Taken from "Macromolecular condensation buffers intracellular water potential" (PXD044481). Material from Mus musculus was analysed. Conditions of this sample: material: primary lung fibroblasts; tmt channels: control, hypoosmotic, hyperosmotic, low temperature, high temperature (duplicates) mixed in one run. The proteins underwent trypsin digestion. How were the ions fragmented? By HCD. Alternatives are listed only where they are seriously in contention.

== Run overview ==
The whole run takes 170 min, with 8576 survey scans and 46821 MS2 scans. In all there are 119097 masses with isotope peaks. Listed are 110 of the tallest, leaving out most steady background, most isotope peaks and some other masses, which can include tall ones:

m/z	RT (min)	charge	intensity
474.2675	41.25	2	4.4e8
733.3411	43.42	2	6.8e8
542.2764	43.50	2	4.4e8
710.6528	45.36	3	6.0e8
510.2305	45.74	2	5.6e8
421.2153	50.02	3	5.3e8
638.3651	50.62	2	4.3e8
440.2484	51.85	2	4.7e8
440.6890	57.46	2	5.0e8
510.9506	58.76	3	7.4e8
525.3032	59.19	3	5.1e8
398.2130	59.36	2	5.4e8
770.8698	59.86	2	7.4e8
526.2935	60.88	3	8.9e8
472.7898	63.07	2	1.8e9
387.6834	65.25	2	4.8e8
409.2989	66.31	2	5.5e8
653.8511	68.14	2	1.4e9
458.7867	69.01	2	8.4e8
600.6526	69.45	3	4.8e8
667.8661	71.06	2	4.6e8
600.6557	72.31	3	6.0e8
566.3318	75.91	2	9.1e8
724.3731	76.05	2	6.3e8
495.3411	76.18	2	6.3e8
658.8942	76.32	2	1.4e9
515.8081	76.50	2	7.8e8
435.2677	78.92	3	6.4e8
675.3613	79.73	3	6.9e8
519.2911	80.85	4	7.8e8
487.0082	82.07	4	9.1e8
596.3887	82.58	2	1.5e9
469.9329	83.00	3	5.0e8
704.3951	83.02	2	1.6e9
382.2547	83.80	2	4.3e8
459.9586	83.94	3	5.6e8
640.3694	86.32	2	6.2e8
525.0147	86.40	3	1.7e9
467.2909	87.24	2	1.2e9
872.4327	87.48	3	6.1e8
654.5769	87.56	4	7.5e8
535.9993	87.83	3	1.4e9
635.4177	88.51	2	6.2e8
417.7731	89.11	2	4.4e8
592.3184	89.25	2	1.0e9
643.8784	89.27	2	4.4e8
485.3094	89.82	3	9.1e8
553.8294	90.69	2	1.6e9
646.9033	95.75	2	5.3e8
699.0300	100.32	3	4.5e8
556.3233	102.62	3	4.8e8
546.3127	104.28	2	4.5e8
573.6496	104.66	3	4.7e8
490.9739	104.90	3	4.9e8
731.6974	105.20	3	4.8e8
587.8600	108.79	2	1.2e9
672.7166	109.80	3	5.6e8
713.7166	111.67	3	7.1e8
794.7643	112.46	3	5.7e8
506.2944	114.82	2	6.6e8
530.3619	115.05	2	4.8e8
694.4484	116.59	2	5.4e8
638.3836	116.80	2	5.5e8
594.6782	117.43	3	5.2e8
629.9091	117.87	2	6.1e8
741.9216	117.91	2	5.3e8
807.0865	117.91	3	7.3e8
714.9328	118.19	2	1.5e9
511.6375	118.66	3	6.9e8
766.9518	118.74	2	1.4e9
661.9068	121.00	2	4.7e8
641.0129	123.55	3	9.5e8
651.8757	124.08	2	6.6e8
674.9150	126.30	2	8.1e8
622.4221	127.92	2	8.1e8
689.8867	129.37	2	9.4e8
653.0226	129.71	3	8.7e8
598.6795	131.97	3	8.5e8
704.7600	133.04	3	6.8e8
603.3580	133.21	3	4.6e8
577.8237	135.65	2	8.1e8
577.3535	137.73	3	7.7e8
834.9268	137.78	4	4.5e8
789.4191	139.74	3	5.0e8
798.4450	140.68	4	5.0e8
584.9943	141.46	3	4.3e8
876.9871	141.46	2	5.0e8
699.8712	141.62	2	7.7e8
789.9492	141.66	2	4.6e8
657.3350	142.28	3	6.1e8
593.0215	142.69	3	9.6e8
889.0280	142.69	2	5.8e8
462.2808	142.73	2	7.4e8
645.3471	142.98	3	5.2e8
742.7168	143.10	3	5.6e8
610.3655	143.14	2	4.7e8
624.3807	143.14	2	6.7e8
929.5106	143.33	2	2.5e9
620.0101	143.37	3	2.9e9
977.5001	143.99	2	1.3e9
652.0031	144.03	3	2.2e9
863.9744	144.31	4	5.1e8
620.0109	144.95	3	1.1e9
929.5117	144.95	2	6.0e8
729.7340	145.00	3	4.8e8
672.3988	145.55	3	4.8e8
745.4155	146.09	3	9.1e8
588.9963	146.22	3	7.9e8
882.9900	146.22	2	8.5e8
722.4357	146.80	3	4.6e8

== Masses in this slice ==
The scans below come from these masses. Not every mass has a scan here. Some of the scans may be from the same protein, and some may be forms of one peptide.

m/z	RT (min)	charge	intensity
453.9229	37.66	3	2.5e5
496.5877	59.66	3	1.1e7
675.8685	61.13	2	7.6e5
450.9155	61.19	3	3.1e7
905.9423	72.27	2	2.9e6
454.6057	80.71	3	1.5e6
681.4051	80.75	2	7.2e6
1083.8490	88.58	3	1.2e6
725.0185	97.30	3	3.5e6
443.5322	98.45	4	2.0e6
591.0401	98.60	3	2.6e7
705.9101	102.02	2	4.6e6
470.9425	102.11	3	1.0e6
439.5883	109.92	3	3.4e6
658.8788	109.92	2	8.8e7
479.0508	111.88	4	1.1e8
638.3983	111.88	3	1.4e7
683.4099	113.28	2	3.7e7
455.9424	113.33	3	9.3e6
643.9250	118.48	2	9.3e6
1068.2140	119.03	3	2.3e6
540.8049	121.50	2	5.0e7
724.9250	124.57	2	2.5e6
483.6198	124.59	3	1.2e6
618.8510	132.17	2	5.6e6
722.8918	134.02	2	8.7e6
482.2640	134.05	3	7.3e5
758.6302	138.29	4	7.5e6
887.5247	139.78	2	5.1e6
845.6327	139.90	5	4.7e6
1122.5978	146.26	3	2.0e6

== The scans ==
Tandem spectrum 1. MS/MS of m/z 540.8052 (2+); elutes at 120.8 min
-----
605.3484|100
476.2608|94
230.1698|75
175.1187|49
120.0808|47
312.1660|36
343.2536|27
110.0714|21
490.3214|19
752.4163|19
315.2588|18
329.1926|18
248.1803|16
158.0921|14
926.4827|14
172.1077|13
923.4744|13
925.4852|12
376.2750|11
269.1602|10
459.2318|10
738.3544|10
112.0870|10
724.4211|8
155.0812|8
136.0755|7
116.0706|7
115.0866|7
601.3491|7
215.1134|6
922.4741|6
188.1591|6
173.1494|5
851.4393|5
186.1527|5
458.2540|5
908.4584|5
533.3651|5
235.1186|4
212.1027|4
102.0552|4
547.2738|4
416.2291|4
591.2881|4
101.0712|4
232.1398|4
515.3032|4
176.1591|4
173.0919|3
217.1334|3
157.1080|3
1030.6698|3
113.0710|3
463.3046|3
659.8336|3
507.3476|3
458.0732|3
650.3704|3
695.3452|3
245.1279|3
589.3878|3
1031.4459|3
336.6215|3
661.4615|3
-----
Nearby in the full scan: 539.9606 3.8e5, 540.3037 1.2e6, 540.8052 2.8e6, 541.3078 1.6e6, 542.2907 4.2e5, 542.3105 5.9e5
Identified fragments: 175.12 -> y1 +R; 232.14 -> y2 +G; 329.19 -> y3 +P; 476.26 -> y4 +F; 591.29 -> y5 +D; 738.35 -> y6 +F; 343.25 -> b1 +[TMT6plex]-L; 490.32 -> b2 +F; 605.35 -> b3 +D; 752.42 -> b4 +F; 157.11 -> y1-H2O; 158.09 -> y1-NH3; 215.11 -> y2-NH3; 312.17 -> y3-NH3; 459.23 -> y4-NH3; 315.26 -> a1; 724.42 -> a4; 155.08 -> int(PG); 217.13 -> int(FP-CO); 245.13 -> int(FP); 112.09 -> R-NH3 immonium; 120.08 -> F immonium; 230.17 -> intact tag
ID: [TMT6plex]-LFDFPGR
Match confidence: 99%
Lower-ranked matches: none

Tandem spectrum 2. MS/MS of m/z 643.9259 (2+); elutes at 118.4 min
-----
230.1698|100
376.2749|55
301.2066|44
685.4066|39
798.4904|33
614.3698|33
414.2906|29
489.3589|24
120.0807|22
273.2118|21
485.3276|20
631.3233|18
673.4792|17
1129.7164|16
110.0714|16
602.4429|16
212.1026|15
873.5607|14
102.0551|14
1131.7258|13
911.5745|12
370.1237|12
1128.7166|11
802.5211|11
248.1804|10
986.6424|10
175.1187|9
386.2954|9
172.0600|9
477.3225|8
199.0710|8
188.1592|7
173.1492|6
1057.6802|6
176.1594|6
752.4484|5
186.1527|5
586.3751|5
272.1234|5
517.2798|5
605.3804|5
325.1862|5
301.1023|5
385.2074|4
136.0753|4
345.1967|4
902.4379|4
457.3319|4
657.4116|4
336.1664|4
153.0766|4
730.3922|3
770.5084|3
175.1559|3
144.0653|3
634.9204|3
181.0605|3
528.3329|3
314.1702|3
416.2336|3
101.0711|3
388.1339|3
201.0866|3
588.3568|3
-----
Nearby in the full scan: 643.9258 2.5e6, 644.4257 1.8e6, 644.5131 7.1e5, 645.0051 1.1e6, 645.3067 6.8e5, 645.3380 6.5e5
Identified fragments: 376.27 -> y1 +K[TMT6plex]; 489.36 -> y2 +L; 602.44 -> y3 +I; 673.48 -> y4 +A; 802.52 -> y5 +E; 873.56 -> y6 +A; 986.64 -> y7 +L; 301.21 -> b1 +[TMT6plex]-A; 414.29 -> b2 +L; 485.33 -> b3 +A; 614.37 -> b4 +E; 685.41 -> b5 +A; 798.49 -> b6 +I; 911.57 -> b7 +L; 273.21 -> a1; 386.30 -> a2; 457.33 -> a3; 586.38 -> a4; 657.41 -> a5; 634.92 -> precursor-H2O++; 201.09 -> int(AE); 272.12 -> int(AEA); 314.17 -> int(LAE); 385.21 -> int(LAEA); 102.06 -> E immonium; 230.17 -> intact tag
ID: [TMT6plex]-ALAEAILK[TMT6plex]
Match confidence: 90%
Lower-ranked matches: [TMT6plex]-ALAEALIK[TMT6plex] 10%

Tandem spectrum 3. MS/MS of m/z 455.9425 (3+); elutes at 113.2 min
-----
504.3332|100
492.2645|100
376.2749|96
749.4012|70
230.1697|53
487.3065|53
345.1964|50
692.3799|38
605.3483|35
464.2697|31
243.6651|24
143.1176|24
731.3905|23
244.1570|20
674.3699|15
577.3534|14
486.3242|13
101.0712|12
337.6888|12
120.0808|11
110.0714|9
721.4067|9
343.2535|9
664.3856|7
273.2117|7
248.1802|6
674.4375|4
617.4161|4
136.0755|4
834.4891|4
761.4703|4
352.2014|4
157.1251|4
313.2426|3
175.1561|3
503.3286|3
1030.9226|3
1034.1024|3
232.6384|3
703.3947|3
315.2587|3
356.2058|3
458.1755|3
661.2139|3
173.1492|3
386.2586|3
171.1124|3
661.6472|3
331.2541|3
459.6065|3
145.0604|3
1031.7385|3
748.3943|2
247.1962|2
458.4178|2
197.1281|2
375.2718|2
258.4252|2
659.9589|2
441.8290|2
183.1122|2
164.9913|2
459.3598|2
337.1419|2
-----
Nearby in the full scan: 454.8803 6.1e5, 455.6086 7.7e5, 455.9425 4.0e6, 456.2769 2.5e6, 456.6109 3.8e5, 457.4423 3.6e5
Identified fragments: 376.27 -> y1 +K[TMT6plex]; 504.33 -> y2 +Q; 617.42 -> y3 +I; 674.44 -> y4 +G; 761.47 -> y5 +S; 345.20 -> b1 +[TMT6plex]-D; 492.26 -> b2 +F; 605.35 -> b3 +L; 692.38 -> b4 +S; 749.40 -> b5 +G; 486.32 -> y2-H2O; 487.31 -> y2-NH3; 244.16 -> y2-NH3++; 674.37 -> b4-H2O; 731.39 -> b5-H2O; 464.27 -> a2; 577.35 -> a3; 664.39 -> a4; 721.41 -> a5; 143.12 -> int(GI-CO); 145.06 -> int(SG); 171.11 -> int(GI); 101.07 -> Q immonium; 120.08 -> F immonium; 230.17 -> intact tag
ID: [TMT6plex]-DFLSGIQK[TMT6plex]
Match confidence: 99%
Lower-ranked matches: none

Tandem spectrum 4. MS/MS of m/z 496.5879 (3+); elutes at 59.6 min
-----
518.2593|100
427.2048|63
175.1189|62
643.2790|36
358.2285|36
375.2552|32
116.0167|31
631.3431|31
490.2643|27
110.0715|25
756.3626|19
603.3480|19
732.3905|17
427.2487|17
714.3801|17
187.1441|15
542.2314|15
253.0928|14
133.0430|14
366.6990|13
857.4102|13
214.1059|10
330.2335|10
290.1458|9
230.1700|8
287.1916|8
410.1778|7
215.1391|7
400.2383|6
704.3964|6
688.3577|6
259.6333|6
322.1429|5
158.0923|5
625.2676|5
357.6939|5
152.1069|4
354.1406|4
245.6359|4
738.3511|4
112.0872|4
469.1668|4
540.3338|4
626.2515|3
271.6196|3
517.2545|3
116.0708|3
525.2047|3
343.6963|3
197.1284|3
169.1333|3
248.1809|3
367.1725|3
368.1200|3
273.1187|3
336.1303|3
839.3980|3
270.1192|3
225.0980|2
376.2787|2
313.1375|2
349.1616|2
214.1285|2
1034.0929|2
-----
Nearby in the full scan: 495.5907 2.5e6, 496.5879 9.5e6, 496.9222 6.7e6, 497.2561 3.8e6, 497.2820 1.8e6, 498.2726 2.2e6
Identified fragments: 175.12 -> y1 +R; 290.15 -> y2 +D; 427.20 -> y3 +H; 214.11 -> y3++; 542.23 -> y4 +D; 271.62 -> y4++; 643.28 -> y5 +T; 322.14 -> y5++; 756.36 -> y6 +L; 857.41 -> y7 +T; 287.19 -> b1 +[TMT6plex]-G; 358.23 -> b2 +A; 518.26 -> b3 +C[Carbamidomethyl]; 631.34 -> b4 +L; 732.39 -> b5 +T; 158.09 -> y1-NH3; 273.12 -> y2-NH3; 410.18 -> y3-NH3; 525.20 -> y4-NH3; 625.27 -> y5-H2O; 626.25 -> y5-NH3; 313.14 -> y5-H2O++; 738.35 -> y6-H2O; 839.40 -> y7-H2O; 714.38 -> b5-H2O; 330.23 -> a2; 490.26 -> a3; 603.35 -> a4; 704.40 -> a5; 187.14 -> int(LT-CO); 197.13 -> int(LT-H2O); 215.14 -> int(LT); 225.10 -> int(DH-CO); 253.09 -> int(DH); 336.13 -> int(TDH-H2O); 354.14 -> int(TDH); 368.12 -> int(DHD); 469.17 -> int(TDHD); 110.07 -> H immonium; 112.09 -> R-NH3 immonium; 133.04 -> C(cam) immonium; 230.17 -> intact tag
ID: [TMT6plex]-GAC[Carbamidomethyl]LTLTDHDR
Match confidence: 99%
Lower-ranked matches: none

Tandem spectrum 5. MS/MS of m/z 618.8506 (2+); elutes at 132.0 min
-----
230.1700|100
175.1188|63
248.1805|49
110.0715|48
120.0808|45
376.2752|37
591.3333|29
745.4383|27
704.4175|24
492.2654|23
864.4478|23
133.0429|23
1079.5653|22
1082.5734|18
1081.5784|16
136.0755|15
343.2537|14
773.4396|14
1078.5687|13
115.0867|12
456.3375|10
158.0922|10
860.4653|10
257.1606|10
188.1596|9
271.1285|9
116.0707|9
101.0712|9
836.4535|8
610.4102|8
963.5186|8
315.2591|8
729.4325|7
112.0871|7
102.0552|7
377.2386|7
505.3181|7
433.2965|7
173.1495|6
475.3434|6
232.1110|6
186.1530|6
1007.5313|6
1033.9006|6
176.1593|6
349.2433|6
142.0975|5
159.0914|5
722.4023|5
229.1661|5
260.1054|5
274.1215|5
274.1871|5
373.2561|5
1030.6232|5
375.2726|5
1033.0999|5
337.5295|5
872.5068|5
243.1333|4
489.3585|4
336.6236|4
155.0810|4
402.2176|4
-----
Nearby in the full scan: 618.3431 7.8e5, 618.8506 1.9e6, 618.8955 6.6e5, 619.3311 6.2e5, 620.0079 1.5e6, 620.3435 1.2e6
Identified fragments: 175.12 -> y1 +R; 274.19 -> y2 +V; 373.26 -> y3 +V; 745.44 -> y6 +VLC[Carbamidomethyl]; 860.47 -> y7 +D; 377.24 -> b1 +[TMT6plex]-F; 492.27 -> b2 +D; 591.33 -> b3 +V; 704.42 -> b4 +L; 864.45 -> b5 +C[Carbamidomethyl]; 963.52 -> b6 +V; 158.09 -> y1-NH3; 257.16 -> y2-NH3; 349.24 -> a1; 836.45 -> a5; 112.09 -> R-NH3 immonium; 120.08 -> F immonium; 133.04 -> C(cam) immonium; 230.17 -> intact tag
ID: [TMT6plex]-FDVLC[Carbamidomethyl]VVR
Match confidence: 99%
Lower-ranked matches: none

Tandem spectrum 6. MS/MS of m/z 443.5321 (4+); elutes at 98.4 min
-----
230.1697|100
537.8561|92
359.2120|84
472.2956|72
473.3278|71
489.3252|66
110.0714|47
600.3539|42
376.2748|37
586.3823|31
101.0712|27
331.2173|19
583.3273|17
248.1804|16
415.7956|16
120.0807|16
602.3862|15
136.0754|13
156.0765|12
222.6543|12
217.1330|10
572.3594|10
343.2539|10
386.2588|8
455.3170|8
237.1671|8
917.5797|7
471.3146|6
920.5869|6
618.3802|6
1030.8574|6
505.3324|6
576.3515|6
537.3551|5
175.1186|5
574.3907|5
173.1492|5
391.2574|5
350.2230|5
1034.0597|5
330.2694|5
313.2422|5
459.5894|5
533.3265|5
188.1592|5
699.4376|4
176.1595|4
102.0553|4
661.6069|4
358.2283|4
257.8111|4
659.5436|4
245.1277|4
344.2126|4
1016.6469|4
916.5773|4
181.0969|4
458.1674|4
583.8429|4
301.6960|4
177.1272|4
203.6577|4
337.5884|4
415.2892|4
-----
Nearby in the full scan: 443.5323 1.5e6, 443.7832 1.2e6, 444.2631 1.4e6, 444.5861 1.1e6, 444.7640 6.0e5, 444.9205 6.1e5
Identified fragments: 376.27 -> y1 +K[TMT6plex]; 473.33 -> y2 +P; 237.17 -> y2++; 415.80 -> y3++ +K[TMT6plex]; 489.33 -> y4++ +F; 537.86 -> y5++ +P; 586.38 -> y6++ +P; 391.26 -> y6+++; 359.21 -> b1 +[TMT6plex]-E; 472.30 -> b2 +I; 600.35 -> b3 +Q; 455.32 -> y2-H2O; 583.33 -> b3-NH3; 331.22 -> a1; 572.36 -> a3; 217.13 -> int(PF-CO); 245.13 -> int(PF); 505.33 -> int(FK[TMT6plex]); 602.39 -> int(PFK[TMT6plex]); 699.44 -> int(PPFK[TMT6plex]); 101.07 -> Q immonium; 102.06 -> E immonium; 120.08 -> F immonium; 230.17 -> intact tag
ID: [TMT6plex]-EIQPPFK[TMT6plex]PK[TMT6plex]
Match confidence: 99%
Lower-ranked matches: none

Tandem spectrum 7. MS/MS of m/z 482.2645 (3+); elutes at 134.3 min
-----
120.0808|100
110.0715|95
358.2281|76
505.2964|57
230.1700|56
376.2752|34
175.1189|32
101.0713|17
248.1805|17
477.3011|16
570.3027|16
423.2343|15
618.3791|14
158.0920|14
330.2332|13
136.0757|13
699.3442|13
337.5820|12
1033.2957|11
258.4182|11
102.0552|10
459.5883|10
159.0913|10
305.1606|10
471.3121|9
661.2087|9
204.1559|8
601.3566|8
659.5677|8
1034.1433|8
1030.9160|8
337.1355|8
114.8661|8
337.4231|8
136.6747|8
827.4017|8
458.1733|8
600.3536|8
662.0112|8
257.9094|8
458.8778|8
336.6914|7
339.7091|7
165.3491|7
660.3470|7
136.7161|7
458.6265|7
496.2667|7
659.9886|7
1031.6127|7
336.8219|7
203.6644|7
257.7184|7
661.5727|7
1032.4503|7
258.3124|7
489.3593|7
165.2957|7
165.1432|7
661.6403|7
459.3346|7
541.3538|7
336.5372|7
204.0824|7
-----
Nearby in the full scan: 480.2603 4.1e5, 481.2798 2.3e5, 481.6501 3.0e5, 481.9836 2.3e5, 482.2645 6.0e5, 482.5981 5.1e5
Identified fragments: 175.12 -> y1 +R; 423.23 -> y3 +TF; 570.30 -> y4 +F; 699.34 -> y5 +E; 827.40 -> y6 +Q; 358.23 -> b1 +[TMT6plex]-Q; 505.30 -> b2 +F; 618.38 -> b3 +I; 158.09 -> y1-NH3; 305.16 -> y2-NH3; 601.36 -> b3-NH3; 330.23 -> a1; 477.30 -> a2; 101.07 -> Q immonium; 102.06 -> E immonium; 120.08 -> F immonium; 230.17 -> intact tag
ID: [TMT6plex]-QFIQEFTFR
Match confidence: 99%
Lower-ranked matches: none

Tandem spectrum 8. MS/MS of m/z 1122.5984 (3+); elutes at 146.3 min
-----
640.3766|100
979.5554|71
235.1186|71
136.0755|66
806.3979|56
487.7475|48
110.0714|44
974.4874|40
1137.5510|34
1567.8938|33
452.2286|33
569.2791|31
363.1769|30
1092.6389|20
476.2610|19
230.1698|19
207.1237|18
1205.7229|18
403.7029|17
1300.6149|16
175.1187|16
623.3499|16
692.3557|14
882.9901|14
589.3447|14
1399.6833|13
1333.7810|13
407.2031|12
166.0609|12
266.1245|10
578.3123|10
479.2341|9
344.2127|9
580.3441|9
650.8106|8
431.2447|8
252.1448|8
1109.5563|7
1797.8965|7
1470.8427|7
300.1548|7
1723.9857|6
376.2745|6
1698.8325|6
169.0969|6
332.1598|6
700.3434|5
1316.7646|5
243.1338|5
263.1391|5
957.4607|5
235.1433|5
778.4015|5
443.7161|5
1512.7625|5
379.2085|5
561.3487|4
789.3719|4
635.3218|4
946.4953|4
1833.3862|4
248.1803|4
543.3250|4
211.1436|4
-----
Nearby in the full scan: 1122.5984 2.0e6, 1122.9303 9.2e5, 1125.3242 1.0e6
Identified fragments: 175.12 -> y1 +R; 543.33 -> y5; 640.38 -> y6 +P; 979.56 -> y9 +PLE; 1092.64 -> y10 +L; 1205.72 -> y11 +L; 1333.78 -> y12 +Q; 1470.84 -> y13 +H; 1567.89 -> y14 +P; 1723.99 -> y16 +GV; 344.21 -> b1 +[TMT6plex]-N; 431.24 -> b2 +S; 578.31 -> b3 +F; 692.36 -> b4 +N; 806.40 -> b5 +N; 974.49 -> b7 +PA; 1137.55 -> b8 +Y; 1300.61 -> b9 +Y; 1399.68 -> b10 +V; 1512.76 -> b11 +L; 1698.83 -> b13 +EG; 1797.90 -> b14 +V; 623.35 -> y6-NH3; 1316.76 -> y12-NH3; 789.37 -> b5-NH3; 957.46 -> b7-NH3; 778.40 -> a5; 946.50 -> a7; 1109.56 -> a8; 169.10 -> int(PA); 207.12 -> int(PH-CO); 211.14 -> int(LP); 235.12 -> int(PH); 235.14 -> int(YV-CO); 243.13 -> int(LE); 263.14 -> int(YV); 266.12 -> int(HQ); 300.15 -> int(LEG); 332.16 -> int(PAY); 363.18 -> int(PHQ); 379.21 -> int(HQL); 476.26 -> int(PHQL); 589.34 -> int(PHQLL); 110.07 -> H immonium; 136.08 -> Y immonium; 230.17 -> intact tag
ID: [TMT6plex]-NSFNNPAYYVLEGVPHQLLPLEPPSLAR with an M+1 precursor
Match confidence: 99%
Lower-ranked matches: none

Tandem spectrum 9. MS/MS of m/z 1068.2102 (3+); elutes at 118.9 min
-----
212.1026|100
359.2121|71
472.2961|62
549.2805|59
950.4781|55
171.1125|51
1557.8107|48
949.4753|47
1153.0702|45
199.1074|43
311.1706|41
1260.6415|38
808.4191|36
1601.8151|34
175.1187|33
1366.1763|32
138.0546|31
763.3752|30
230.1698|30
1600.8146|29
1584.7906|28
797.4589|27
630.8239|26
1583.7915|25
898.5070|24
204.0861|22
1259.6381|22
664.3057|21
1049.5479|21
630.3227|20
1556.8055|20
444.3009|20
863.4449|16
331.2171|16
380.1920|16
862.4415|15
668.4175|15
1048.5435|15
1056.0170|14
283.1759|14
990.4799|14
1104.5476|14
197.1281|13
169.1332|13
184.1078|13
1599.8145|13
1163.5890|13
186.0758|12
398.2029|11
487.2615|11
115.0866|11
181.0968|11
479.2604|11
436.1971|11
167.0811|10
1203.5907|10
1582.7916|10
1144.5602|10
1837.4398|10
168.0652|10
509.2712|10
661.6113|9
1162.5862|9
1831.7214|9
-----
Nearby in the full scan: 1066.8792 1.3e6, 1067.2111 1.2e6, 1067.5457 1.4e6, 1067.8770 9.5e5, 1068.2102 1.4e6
Identified fragments: 175.12 -> y1 +R; 990.48 -> y9; 808.42 -> y15++; 1056.02 -> y20++; 1104.55 -> y21++ +P; 1153.07 -> y22++ +P; 1203.59 -> y23++ +T; 1366.18 -> y26++ +PVE; 359.21 -> b1 +[TMT6plex]-E; 472.30 -> b2 +L; 668.42 -> b4 +PV; 797.46 -> b5 +E; 898.51 -> b6 +T; 1144.56 -> y22-NH3++; 331.22 -> a1; 444.30 -> a2; 1601.82 -> precursor++; 230.17 -> intact tag
ID: [TMT6plex]-ELPVETPPPGPEDSLATPRPVPGAC[Carbamidomethyl]FSR
Match confidence: 90%
Lower-ranked matches: none

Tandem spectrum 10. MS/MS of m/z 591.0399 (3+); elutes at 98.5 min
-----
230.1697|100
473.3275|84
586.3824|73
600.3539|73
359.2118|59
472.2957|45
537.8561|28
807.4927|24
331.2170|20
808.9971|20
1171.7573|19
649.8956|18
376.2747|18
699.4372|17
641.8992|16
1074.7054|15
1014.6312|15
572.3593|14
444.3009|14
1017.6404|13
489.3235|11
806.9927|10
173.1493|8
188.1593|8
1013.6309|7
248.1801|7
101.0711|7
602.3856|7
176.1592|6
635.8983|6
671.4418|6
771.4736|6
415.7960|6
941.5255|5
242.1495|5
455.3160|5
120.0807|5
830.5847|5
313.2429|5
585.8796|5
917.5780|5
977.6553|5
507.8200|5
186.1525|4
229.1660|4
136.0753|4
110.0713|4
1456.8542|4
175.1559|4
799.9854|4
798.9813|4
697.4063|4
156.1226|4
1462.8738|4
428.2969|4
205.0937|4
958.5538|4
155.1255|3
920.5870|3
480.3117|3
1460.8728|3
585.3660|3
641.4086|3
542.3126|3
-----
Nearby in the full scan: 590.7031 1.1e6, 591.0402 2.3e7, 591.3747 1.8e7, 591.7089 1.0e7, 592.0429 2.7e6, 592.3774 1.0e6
Same neutral mass as scan 6, in a different charge state and at about the same time. Recurring here: that scan's b1, b2, b3, y1, y2, y3++, y5++ and y6++.
Identified fragments: 376.27 -> y1 +K[TMT6plex]; 473.33 -> y2 +P; 830.58 -> y3 +K[TMT6plex]; 415.80 -> y3++; 977.66 -> y4 +F; 1074.71 -> y5 +P; 537.86 -> y5++; 1171.76 -> y6 +P; 586.38 -> y6++; 359.21 -> b1 +[TMT6plex]-E; 472.30 -> b2 +I; 600.35 -> b3 +Q; 697.41 -> b4 +P; 941.53 -> b6 +PF; 649.90 -> b7++ +K[TMT6plex]; 455.32 -> y2-H2O; 641.90 -> y7-NH3++; 331.22 -> a1; 444.30 -> a2; 572.36 -> a3; 585.37 -> precursor-NH3+++; 242.15 -> int(IQ); 602.39 -> int(PFK[TMT6plex]); 699.44 -> int(PPFK[TMT6plex]); 101.07 -> Q immonium; 120.08 -> F immonium; 230.17 -> intact tag
ID: [TMT6plex]-EIQPPFK[TMT6plex]PK[TMT6plex]
Match confidence: 99%
Lower-ranked matches: none

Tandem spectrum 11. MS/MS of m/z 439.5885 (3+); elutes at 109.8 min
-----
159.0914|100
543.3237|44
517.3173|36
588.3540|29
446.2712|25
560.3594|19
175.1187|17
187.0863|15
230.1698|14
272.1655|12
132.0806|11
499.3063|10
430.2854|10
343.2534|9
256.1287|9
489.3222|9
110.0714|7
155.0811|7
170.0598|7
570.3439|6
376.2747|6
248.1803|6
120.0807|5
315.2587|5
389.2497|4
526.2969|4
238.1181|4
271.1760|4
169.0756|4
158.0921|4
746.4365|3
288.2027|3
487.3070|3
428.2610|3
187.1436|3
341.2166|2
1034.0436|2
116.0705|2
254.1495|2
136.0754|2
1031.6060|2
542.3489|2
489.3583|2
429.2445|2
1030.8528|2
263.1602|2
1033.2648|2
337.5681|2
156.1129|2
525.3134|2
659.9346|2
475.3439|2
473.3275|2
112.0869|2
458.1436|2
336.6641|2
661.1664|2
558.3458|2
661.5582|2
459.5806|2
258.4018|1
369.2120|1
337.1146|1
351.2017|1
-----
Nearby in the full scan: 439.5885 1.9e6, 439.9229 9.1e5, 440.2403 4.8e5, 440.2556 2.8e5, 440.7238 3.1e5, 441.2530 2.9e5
Identified fragments: 175.12 -> y1 +R; 288.20 -> y2 +L; 389.25 -> y3 +T; 446.27 -> y4 +G; 543.32 -> y5 +P; 272.17 -> y5++; 343.25 -> b1 +[TMT6plex]-L; 430.29 -> b2 +S; 517.32 -> b3 +S; 588.35 -> b4 +A; 158.09 -> y1-NH3; 271.18 -> y2-NH3; 428.26 -> y4-H2O; 429.24 -> y4-NH3; 525.31 -> y5-H2O; 526.30 -> y5-NH3; 263.16 -> y5-H2O++; 499.31 -> b3-H2O; 570.34 -> b4-H2O; 315.26 -> a1; 489.32 -> a3; 560.36 -> a4; 155.08 -> int(PG); 238.12 -> int(PGT-H2O); 256.13 -> int(PGT); 369.21 -> int(PGTL); 112.09 -> R-NH3 immonium; 159.09 -> W immonium; 230.17 -> intact tag
ID: [TMT6plex]-LSSAWPGTLR
Match confidence: 99%
Lower-ranked matches: none

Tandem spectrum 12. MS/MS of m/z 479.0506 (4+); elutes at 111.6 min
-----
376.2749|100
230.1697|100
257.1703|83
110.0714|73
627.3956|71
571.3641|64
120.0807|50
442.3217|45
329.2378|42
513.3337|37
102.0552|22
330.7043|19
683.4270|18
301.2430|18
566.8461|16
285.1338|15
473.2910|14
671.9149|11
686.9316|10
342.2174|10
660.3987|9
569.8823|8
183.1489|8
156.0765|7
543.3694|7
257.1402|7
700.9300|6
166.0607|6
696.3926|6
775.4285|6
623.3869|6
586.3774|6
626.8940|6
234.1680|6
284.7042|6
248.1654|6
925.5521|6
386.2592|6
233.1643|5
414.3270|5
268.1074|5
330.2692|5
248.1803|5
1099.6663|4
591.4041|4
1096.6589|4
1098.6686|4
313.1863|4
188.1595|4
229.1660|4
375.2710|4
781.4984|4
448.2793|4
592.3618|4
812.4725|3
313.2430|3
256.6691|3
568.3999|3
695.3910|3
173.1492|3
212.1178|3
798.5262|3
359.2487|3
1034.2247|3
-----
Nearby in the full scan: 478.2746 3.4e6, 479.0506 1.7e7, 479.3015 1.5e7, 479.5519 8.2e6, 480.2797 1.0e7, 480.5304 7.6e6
Identified fragments: 376.27 -> y1 +K[TMT6plex]; 513.33 -> y2 +H; 257.17 -> y2++; 660.40 -> y3 +F; 330.70 -> y3++; 775.43 -> y4 +D; 566.85 -> y5++ +K[TMT6plex]; 623.39 -> y6++ +L; 671.91 -> y7++ +P; 448.28 -> y7+++; 329.24 -> b1 +[TMT6plex]-V; 442.32 -> b2 +I; 571.36 -> b3 +E; 781.50 -> b5 +PL; 569.88 -> b6++ +K[TMT6plex]; 627.40 -> b7++ +D; 700.93 -> b8++ +F; 359.25 -> y1-NH3; 301.24 -> a1; 414.33 -> a2; 543.37 -> a3; 257.14 -> int(FH-CO); 285.13 -> int(FH); 473.29 -> int(K[TMT6plex]D); 568.40 -> int(PLK[TMT6plex]); 586.38 -> int(LK[TMT6plex]D); 683.43 -> int(PLK[TMT6plex]D); 102.06 -> E immonium; 110.07 -> H immonium; 120.08 -> F immonium; 230.17 -> intact tag
ID: [TMT6plex]-VIEPLK[TMT6plex]DFHK[TMT6plex]
Match confidence: 99%
Lower-ranked matches: none

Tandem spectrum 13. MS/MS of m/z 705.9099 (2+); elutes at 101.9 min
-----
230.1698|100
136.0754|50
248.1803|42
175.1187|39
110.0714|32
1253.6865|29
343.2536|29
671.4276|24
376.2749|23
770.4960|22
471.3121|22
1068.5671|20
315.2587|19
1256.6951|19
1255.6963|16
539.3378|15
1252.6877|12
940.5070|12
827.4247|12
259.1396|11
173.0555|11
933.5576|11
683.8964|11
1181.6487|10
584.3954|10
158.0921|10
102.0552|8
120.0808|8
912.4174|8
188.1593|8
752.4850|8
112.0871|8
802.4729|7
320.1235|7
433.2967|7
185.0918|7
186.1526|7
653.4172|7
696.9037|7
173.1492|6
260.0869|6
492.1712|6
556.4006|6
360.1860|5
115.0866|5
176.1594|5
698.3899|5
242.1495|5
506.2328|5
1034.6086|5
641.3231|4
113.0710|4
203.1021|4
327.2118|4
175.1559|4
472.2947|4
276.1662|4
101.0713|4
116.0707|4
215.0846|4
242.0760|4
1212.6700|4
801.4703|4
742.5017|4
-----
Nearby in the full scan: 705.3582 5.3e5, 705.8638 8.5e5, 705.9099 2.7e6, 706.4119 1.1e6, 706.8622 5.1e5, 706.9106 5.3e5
Identified fragments: 175.12 -> y1 +R; 276.17 -> y2 +T; 641.32 -> y5 +YTT; 827.42 -> y7 +SV; 940.51 -> y8 +L; 1068.57 -> y9 +Q; 343.25 -> b1 +[TMT6plex]-L; 471.31 -> b2 +Q; 584.40 -> b3 +L; 671.43 -> b4 +S; 770.50 -> b5 +V; 933.56 -> b6 +Y; 1034.61 -> b7 +T; 158.09 -> y1-NH3; 259.14 -> y2-NH3; 360.19 -> y3-NH3; 653.42 -> b4-H2O; 752.49 -> b5-H2O; 315.26 -> a1; 556.40 -> a3; 742.50 -> a5; 696.90 -> precursor-H2O++; 185.09 -> int(TT-H2O); 203.10 -> int(TT); 242.15 -> int(QL); 101.07 -> Q immonium; 112.09 -> R-NH3 immonium; 136.08 -> Y immonium; 230.17 -> intact tag
ID: [TMT6plex]-LQLSVYTTTR
Match confidence: 99%
Lower-ranked matches: none

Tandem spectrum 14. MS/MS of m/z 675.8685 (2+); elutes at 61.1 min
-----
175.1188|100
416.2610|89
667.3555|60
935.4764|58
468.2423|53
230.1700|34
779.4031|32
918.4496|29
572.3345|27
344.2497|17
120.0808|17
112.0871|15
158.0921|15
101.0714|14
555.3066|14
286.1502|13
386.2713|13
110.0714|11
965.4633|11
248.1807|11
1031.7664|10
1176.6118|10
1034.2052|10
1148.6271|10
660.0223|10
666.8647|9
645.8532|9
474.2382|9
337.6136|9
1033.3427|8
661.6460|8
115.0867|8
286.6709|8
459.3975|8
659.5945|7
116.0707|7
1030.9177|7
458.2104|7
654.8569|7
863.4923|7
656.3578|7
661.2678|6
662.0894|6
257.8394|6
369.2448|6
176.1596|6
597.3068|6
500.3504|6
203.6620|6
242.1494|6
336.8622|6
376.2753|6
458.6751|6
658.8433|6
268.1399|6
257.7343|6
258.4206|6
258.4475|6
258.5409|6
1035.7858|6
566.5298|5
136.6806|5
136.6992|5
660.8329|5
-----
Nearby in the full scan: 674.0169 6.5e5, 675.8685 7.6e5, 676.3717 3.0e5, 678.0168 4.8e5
Identified fragments: 175.12 -> y1 +R; 416.26 -> y3 +LQ; 779.40 -> y6 +TFD; 965.46 -> y8 +AD; 386.27 -> b1 +[TMT6plex]-R; 572.33 -> b3 +AD; 935.48 -> b6 +TFD; 468.24 -> b6++; 1176.61 -> b8 +LQ; 158.09 -> y1-NH3; 286.15 -> y2-NH3; 555.31 -> b3-NH3; 656.36 -> b4-NH3; 918.45 -> b6-NH3; 1148.63 -> a8; 666.86 -> precursor-H2O++; 667.36 -> precursor-NH3++; 242.15 -> int(LQ); 101.07 -> Q immonium; 112.09 -> R-NH3 immonium; 120.08 -> F immonium; 230.17 -> intact tag
ID: [TMT6plex]-RADTFDLQR
Match confidence: 95%
Lower-ranked matches: none

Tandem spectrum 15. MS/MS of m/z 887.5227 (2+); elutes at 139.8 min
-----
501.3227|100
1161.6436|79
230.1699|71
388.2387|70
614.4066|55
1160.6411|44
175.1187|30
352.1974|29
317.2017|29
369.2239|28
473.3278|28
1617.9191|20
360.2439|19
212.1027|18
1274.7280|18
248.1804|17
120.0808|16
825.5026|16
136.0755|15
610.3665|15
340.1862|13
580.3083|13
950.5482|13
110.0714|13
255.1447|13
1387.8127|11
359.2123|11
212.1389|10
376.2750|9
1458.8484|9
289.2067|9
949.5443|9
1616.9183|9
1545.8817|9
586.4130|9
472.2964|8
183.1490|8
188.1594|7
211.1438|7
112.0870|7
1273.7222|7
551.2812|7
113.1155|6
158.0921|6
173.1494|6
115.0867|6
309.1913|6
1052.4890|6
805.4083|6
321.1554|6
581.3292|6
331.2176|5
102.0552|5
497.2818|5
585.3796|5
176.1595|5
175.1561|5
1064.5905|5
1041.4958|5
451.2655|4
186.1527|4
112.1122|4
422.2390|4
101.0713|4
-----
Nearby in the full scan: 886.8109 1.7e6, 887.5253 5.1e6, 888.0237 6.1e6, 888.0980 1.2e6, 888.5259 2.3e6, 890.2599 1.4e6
Identified fragments: 175.12 -> y1 +R; 369.22 -> y3 +PP; 497.28 -> y4 +Q; 610.37 -> y5 +L; 949.54 -> y8 +PLE; 1160.64 -> y10 +PN; 1273.72 -> y11 +L; 317.20 -> b1 +[TMT6plex]-S; 388.24 -> b2 +A; 501.32 -> b3 +L; 614.41 -> b4 +L; 825.50 -> b6 +PN; 158.09 -> y1-NH3; 255.14 -> y2-NH3; 352.20 -> y3-NH3; 1387.81 -> b11-H2O; 289.21 -> a1; 360.24 -> a2; 473.33 -> a3; 586.41 -> a4; 183.15 -> int(LP-CO); 211.14 -> int(LP); 212.10 -> int(PN); 340.19 -> int(PLE); 422.24 -> int(LPNP); 551.28 -> int(PNPLE); 581.33 -> int(PLELQ); 101.07 -> Q immonium; 102.06 -> E immonium; 112.09 -> R-NH3 immonium; 230.17 -> intact tag
ID: [TMT6plex]-SALLPNPLELQPPR
Match confidence: 99%
Lower-ranked matches: none

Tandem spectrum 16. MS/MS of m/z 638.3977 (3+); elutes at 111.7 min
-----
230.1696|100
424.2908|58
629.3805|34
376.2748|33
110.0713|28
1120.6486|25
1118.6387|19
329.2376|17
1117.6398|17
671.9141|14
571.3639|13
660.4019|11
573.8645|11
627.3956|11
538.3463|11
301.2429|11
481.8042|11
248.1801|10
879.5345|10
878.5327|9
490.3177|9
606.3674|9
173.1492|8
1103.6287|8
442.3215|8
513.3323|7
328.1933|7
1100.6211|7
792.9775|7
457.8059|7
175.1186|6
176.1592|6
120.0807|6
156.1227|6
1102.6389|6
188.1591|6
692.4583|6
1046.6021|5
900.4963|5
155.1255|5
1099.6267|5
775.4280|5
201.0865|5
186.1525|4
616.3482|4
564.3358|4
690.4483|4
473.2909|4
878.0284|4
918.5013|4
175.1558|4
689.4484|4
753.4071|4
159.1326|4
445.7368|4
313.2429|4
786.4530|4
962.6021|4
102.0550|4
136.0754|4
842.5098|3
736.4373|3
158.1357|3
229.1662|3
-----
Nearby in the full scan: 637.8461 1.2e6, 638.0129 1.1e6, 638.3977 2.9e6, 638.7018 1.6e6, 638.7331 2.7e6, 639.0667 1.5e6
Same neutral mass as scan 12, in a different charge state and at about the same time. Recurring here: that scan's b2, b3, b7++, y1, y2, y3, y4 and y7++.
Identified fragments: 376.27 -> y1 +K[TMT6plex]; 513.33 -> y2 +H; 660.40 -> y3 +F; 775.43 -> y4 +D; 671.91 -> y7++ +PLK[TMT6plex]; 736.44 -> y8++ +E; 792.98 -> y9++ +I; 329.24 -> b1 +[TMT6plex]-V; 442.32 -> b2 +I; 571.36 -> b3 +E; 627.40 -> b7++; 301.24 -> a1; 102.06 -> E immonium; 110.07 -> H immonium; 120.08 -> F immonium; 230.17 -> intact tag
ID: [TMT6plex]-VIEPLK[TMT6plex]DFHK[TMT6plex]
Match confidence: 99%
Lower-ranked matches: none

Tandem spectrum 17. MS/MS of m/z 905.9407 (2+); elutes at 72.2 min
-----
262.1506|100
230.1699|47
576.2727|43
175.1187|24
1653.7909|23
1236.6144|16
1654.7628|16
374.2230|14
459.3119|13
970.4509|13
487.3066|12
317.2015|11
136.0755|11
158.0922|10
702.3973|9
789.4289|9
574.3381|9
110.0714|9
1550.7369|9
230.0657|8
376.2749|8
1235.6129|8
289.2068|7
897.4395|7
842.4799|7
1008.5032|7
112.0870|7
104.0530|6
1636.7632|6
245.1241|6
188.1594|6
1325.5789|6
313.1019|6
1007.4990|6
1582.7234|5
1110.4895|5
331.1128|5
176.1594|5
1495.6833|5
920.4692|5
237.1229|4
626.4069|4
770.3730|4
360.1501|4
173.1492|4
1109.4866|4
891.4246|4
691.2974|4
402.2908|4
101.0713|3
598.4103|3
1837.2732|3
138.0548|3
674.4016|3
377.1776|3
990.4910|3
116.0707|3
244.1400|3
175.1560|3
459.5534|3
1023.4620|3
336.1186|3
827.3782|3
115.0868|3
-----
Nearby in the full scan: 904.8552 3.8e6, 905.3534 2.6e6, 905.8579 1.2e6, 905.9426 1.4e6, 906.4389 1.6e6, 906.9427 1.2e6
Identified fragments: 175.12 -> y1 +R; 262.15 -> y2 +S; 377.18 -> y3 +D; 576.27 -> y5 +AQ; 691.30 -> y6 +D; 1109.49 -> y10; 317.20 -> b1 +[TMT6plex]-S; 374.22 -> b2 +G; 487.31 -> b3 +L; 574.34 -> b4 +S; 702.40 -> b5 +Q; 789.43 -> b6 +S; 920.47 -> b7 +M; 1007.50 -> b8 +S; 1235.61 -> b10 +ID; 1636.76 -> b14; 158.09 -> y1-NH3; 244.14 -> y2-H2O; 245.12 -> y2-NH3; 360.15 -> y3-NH3; 289.21 -> a1; 459.31 -> a3; 674.40 -> a5; 101.07 -> Q immonium; 104.05 -> M immonium; 112.09 -> R-NH3 immonium; 230.17 -> intact tag; 1008.50 -> b8 iso1; 1110.49 -> y10 iso1
ID: [TMT6plex]-SGLSQSMSIDAQDSR
Match confidence: 99%
Lower-ranked matches: none

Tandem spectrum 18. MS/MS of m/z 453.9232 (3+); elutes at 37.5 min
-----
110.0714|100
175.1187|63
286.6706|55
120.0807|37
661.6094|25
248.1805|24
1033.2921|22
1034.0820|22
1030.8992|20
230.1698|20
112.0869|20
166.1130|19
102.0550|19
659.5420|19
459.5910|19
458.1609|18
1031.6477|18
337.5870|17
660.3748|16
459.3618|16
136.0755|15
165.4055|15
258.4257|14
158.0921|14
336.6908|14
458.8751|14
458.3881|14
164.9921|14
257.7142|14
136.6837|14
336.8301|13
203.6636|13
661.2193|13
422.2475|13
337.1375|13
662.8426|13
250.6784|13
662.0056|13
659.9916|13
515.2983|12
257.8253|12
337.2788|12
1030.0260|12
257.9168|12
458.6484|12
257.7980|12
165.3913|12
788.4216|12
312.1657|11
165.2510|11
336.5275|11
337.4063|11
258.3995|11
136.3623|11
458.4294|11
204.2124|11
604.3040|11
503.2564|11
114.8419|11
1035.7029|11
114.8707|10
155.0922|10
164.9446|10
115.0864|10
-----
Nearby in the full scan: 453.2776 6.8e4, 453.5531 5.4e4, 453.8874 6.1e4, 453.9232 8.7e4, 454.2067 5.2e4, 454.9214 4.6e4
Identified fragments: 175.12 -> y1 +R; 503.26 -> y5; 604.30 -> y6 +T; 788.42 -> y8 +AL; 286.67 -> b3++ +[TMT6plex]-RAD; 158.09 -> y1-NH3; 312.17 -> y3-NH3; 112.09 -> R-NH3 immonium; 230.17 -> intact tag
ID: [TMT6plex]-RADALTSSPGR
Match confidence: 90%
Lower-ranked matches: none

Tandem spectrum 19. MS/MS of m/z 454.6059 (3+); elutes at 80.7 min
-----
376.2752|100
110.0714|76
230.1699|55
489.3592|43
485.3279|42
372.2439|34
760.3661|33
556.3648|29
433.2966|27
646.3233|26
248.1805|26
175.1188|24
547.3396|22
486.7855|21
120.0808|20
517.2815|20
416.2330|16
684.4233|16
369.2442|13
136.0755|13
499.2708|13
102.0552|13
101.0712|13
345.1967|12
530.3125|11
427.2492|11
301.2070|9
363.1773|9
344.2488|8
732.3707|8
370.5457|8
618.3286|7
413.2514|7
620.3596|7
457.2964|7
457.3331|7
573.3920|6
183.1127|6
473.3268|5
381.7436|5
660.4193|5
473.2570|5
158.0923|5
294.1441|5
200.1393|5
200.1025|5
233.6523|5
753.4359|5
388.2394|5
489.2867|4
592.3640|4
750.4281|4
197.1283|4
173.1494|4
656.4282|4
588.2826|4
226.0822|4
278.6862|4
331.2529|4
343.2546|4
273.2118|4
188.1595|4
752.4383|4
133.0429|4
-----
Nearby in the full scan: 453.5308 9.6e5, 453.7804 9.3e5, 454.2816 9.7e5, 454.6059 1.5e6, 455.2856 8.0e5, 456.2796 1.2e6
Identified fragments: 376.28 -> y1 +K[TMT6plex]; 489.36 -> y2 +I; 345.20 -> b1 +[TMT6plex]-D; 416.23 -> b2 +A; 517.28 -> b3 +T; 646.32 -> b4 +E; 760.37 -> b5 +N; 499.27 -> b3-H2O; 388.24 -> a2; 489.29 -> a3; 618.33 -> a4; 732.37 -> a5; 102.06 -> E immonium; 230.17 -> intact tag
ID: [TMT6plex]-DATENLIK[TMT6plex]
Match confidence: 99%
Lower-ranked matches: none

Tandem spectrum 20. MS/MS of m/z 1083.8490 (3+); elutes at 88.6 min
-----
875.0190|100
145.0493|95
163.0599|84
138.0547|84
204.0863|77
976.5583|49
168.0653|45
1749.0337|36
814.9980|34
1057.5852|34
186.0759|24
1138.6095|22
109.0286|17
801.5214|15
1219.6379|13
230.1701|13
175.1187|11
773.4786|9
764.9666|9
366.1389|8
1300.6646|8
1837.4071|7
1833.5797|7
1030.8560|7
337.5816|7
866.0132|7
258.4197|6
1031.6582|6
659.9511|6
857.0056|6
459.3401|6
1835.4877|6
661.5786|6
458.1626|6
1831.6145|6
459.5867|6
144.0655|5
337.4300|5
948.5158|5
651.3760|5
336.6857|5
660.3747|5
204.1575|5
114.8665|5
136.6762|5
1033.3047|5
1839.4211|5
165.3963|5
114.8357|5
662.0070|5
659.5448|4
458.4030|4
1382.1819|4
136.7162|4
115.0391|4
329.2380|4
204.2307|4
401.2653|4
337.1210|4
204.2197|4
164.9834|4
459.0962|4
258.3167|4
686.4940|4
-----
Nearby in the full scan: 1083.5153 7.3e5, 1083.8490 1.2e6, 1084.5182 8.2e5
Identified fragments: 175.12 -> y1 +R; 329.24 -> b1 +[TMT6plex]-V; 686.49 -> b2 +K[TMT6plex]; 801.52 -> b3 +D; 401.27 -> b3++; 138.05 -> HexNAc fragment oxonium; 144.07 -> HexNAc fragment oxonium; 168.07 -> HexNAc-2H2O oxonium; 186.08 -> HexNAc-H2O oxonium; 204.09 -> HexNAc oxonium; 366.14 -> HexHexNAc oxonium; 651.38 -> Y2+++; 773.48 -> Y0++; 875.02 -> Y1++; 976.56 -> Y2++; 1057.59 -> Y3++; 1138.61 -> Y4++; 1219.64 -> Y5++; 1749.03 -> Y1; 230.17 -> intact tag
ID: [TMT6plex]-VK[TMT6plex]DLMVIN[Glycan:HexNAc2Hex8]R with an M+1 precursor
Match confidence: 90%
Lower-ranked matches: none

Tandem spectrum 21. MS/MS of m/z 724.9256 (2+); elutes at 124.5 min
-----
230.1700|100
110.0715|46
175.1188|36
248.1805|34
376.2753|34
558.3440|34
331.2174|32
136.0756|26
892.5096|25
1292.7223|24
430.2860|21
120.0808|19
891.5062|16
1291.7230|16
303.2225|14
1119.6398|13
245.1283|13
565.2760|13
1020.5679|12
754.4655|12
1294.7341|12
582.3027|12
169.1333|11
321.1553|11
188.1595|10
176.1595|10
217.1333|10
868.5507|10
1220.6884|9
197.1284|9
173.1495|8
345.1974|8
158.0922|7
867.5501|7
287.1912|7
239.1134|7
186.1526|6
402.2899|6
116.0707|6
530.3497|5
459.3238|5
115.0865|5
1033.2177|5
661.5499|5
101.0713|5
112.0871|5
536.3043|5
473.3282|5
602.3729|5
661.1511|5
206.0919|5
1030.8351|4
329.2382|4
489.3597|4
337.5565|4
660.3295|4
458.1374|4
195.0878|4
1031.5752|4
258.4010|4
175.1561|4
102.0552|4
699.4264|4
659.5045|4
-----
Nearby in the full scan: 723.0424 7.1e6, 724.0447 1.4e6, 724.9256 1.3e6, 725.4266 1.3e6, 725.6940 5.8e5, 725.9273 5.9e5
Identified fragments: 175.12 -> y1 +R; 582.30 -> y4 +PFY; 891.51 -> y7 +PVL; 331.22 -> b1 +[TMT6plex]-T; 430.29 -> b2 +V; 558.34 -> b3 +Q; 754.47 -> b5 +PV; 867.55 -> b6 +L; 158.09 -> y1-NH3; 321.16 -> y2-NH3; 565.28 -> y4-NH3; 303.22 -> a1; 402.29 -> a2; 530.35 -> a3; 101.07 -> Q immonium; 112.09 -> R-NH3 immonium; 120.08 -> F immonium; 136.08 -> Y immonium; 230.17 -> intact tag
ID: [TMT6plex]-TVQPVLPFYR
Match confidence: 99%
Lower-ranked matches: none

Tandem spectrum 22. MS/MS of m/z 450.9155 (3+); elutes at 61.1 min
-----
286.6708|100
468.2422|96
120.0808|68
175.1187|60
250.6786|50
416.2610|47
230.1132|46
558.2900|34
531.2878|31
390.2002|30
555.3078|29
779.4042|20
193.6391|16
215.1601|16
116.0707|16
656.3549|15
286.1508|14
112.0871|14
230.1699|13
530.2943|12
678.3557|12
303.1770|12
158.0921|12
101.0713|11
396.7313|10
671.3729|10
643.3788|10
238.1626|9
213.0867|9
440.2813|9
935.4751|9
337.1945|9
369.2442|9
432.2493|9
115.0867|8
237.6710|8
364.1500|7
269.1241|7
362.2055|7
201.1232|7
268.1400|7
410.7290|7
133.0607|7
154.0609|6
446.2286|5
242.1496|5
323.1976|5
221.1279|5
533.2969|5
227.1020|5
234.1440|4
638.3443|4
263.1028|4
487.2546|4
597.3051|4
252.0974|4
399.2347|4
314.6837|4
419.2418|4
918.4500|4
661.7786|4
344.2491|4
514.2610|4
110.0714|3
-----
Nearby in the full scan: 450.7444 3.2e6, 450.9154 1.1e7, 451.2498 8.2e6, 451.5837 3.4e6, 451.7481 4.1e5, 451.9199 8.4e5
Same neutral mass as scan 14, in a different charge state and at about the same time. The peaks in common include scan 14's b6, b6++, y1, y3 and y6.
Identified fragments: 175.12 -> y1 +R; 303.18 -> y2 +Q; 416.26 -> y3 +L; 531.29 -> y4 +D; 678.36 -> y5 +F; 779.40 -> y6 +T; 193.64 -> b1++ +[TMT6plex]-R; 286.67 -> b3++ +AD; 337.19 -> b4++ +T; 410.73 -> b5++ +F; 935.48 -> b6 +D; 468.24 -> b6++; 158.09 -> y1-NH3; 286.15 -> y2-NH3; 399.23 -> y3-NH3; 514.26 -> y4-NH3; 440.28 -> b2-NH3; 555.31 -> b3-NH3; 656.35 -> b4-NH3; 918.45 -> b6-NH3; 242.15 -> int(LQ); 263.10 -> int(FD); 364.15 -> int(DTF); 101.07 -> Q immonium; 112.09 -> R-NH3 immonium; 120.08 -> F immonium; 230.17 -> intact tag
ID: [TMT6plex]-RADTFDLQR
Match confidence: 99%
Lower-ranked matches: none

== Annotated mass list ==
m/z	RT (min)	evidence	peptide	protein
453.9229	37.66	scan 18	[TMT6plex]-RADALTSSPGR	Mcm2
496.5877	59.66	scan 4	[TMT6plex]-GAC[Carbamidomethyl]LTLTDHDR	Trappc8
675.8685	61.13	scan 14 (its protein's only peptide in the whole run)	[TMT6plex]-RADTFDLQR	Tusc3 (rests on one peptide)
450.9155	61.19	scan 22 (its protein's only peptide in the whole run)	[TMT6plex]-RADTFDLQR	Tusc3 (rests on one peptide)
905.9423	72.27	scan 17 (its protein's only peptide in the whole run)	[TMT6plex]-SGLSQSMSIDAQDSR	Cobll1 (rests on one peptide)
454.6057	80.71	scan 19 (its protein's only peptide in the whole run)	[TMT6plex]-DATENLIK[TMT6plex]	Tex10 (rests on one peptide)
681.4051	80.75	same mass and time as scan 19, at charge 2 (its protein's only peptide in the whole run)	[TMT6plex]-DATENLIK[TMT6plex]	Tex10 (rests on one peptide)
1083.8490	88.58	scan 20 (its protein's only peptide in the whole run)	[TMT6plex]-VK[TMT6plex]DLMVIN[Glycan:HexNAc2Hex8]R with an M+1 precursor	Clptm1l (rests on one peptide)
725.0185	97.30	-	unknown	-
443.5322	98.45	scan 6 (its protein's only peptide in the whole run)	[TMT6plex]-EIQPPFK[TMT6plex]PK[TMT6plex]	Prkca (rests on one peptide)
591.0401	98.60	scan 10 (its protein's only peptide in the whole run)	[TMT6plex]-EIQPPFK[TMT6plex]PK[TMT6plex]	Prkca (rests on one peptide)
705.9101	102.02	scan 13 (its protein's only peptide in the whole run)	[TMT6plex]-LQLSVYTTTR	Clptm1l (rests on one peptide)
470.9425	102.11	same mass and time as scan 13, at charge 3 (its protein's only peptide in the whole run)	[TMT6plex]-LQLSVYTTTR	Clptm1l (rests on one peptide)
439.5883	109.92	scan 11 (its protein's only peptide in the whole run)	[TMT6plex]-LSSAWPGTLR	Hspb8 (rests on one peptide)
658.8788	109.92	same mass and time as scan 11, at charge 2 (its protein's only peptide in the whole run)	[TMT6plex]-LSSAWPGTLR	Hspb8 (rests on one peptide)
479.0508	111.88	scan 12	[TMT6plex]-VIEPLK[TMT6plex]DFHK[TMT6plex]	Gmps
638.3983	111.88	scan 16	[TMT6plex]-VIEPLK[TMT6plex]DFHK[TMT6plex]	Gmps
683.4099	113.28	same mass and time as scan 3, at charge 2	[TMT6plex]-DFLSGIQK[TMT6plex]	Inppl1
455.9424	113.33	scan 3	[TMT6plex]-DFLSGIQK[TMT6plex]	Inppl1
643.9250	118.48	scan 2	[TMT6plex]-ALAEAILK[TMT6plex]	Selenoo (or a close relative)
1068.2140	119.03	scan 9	[TMT6plex]-ELPVETPPPGPEDSLATPRPVPGAC[Carbamidomethyl]FSR	Selenoo
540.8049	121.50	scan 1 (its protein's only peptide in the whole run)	[TMT6plex]-LFDFPGR	Rcc2 (rests on one peptide)
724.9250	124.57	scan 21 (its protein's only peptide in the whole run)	[TMT6plex]-TVQPVLPFYR	Bnc1 (rests on one peptide)
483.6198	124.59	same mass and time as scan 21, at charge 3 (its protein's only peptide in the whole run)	[TMT6plex]-TVQPVLPFYR	Bnc1 (rests on one peptide)
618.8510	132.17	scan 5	[TMT6plex]-FDVLC[Carbamidomethyl]VVR	Mcm2
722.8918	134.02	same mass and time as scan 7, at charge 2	[TMT6plex]-QFIQEFTFR	Trappc8
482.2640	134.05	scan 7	[TMT6plex]-QFIQEFTFR	Trappc8
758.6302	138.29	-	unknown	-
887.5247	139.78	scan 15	[TMT6plex]-SALLPNPLELQPPR	Inppl1
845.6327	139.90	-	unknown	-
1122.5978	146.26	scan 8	[TMT6plex]-NSFNNPAYYVLEGVPHQLLPLEPPSLAR with an M+1 precursor	Inppl1

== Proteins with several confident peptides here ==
- Scans 2 and 9: 2 peptides of Protein adenylyltransferase SelO, mitochondrial (Selenoo, Q9DBC0). These scans cover residues 58-85 and 403-410 of its 667 residues. 1 of the peptides could also come from a close relative.
- Scans 3, 8 and 15: 3 peptides of Phosphatidylinositol 3,4,5-trisphosphate 5-phosphatase 2 (Inppl1, Q6P549). These scans cover residues 273-280, 980-1007 and 1143-1156 of its 1257 residues.
- Scans 4 and 7: 2 peptides of Trafficking protein particle complex 8 (Trappc8, A0A286YCX6). These scans cover residues 337-347 and 350-358 of its 1437 residues.
- Scans 5 and 18: 2 peptides of DNA replication licensing factor MCM2 (Mcm2, P97310). These scans cover residues 34-44 and 657-664 of its 904 residues.
- Scans 13 and 20: 2 peptides of Lipid scramblase CLPTM1L (Clptm1l, Q8BXA5). These scans cover residues 53-62 and 223-231 of its 539 residues.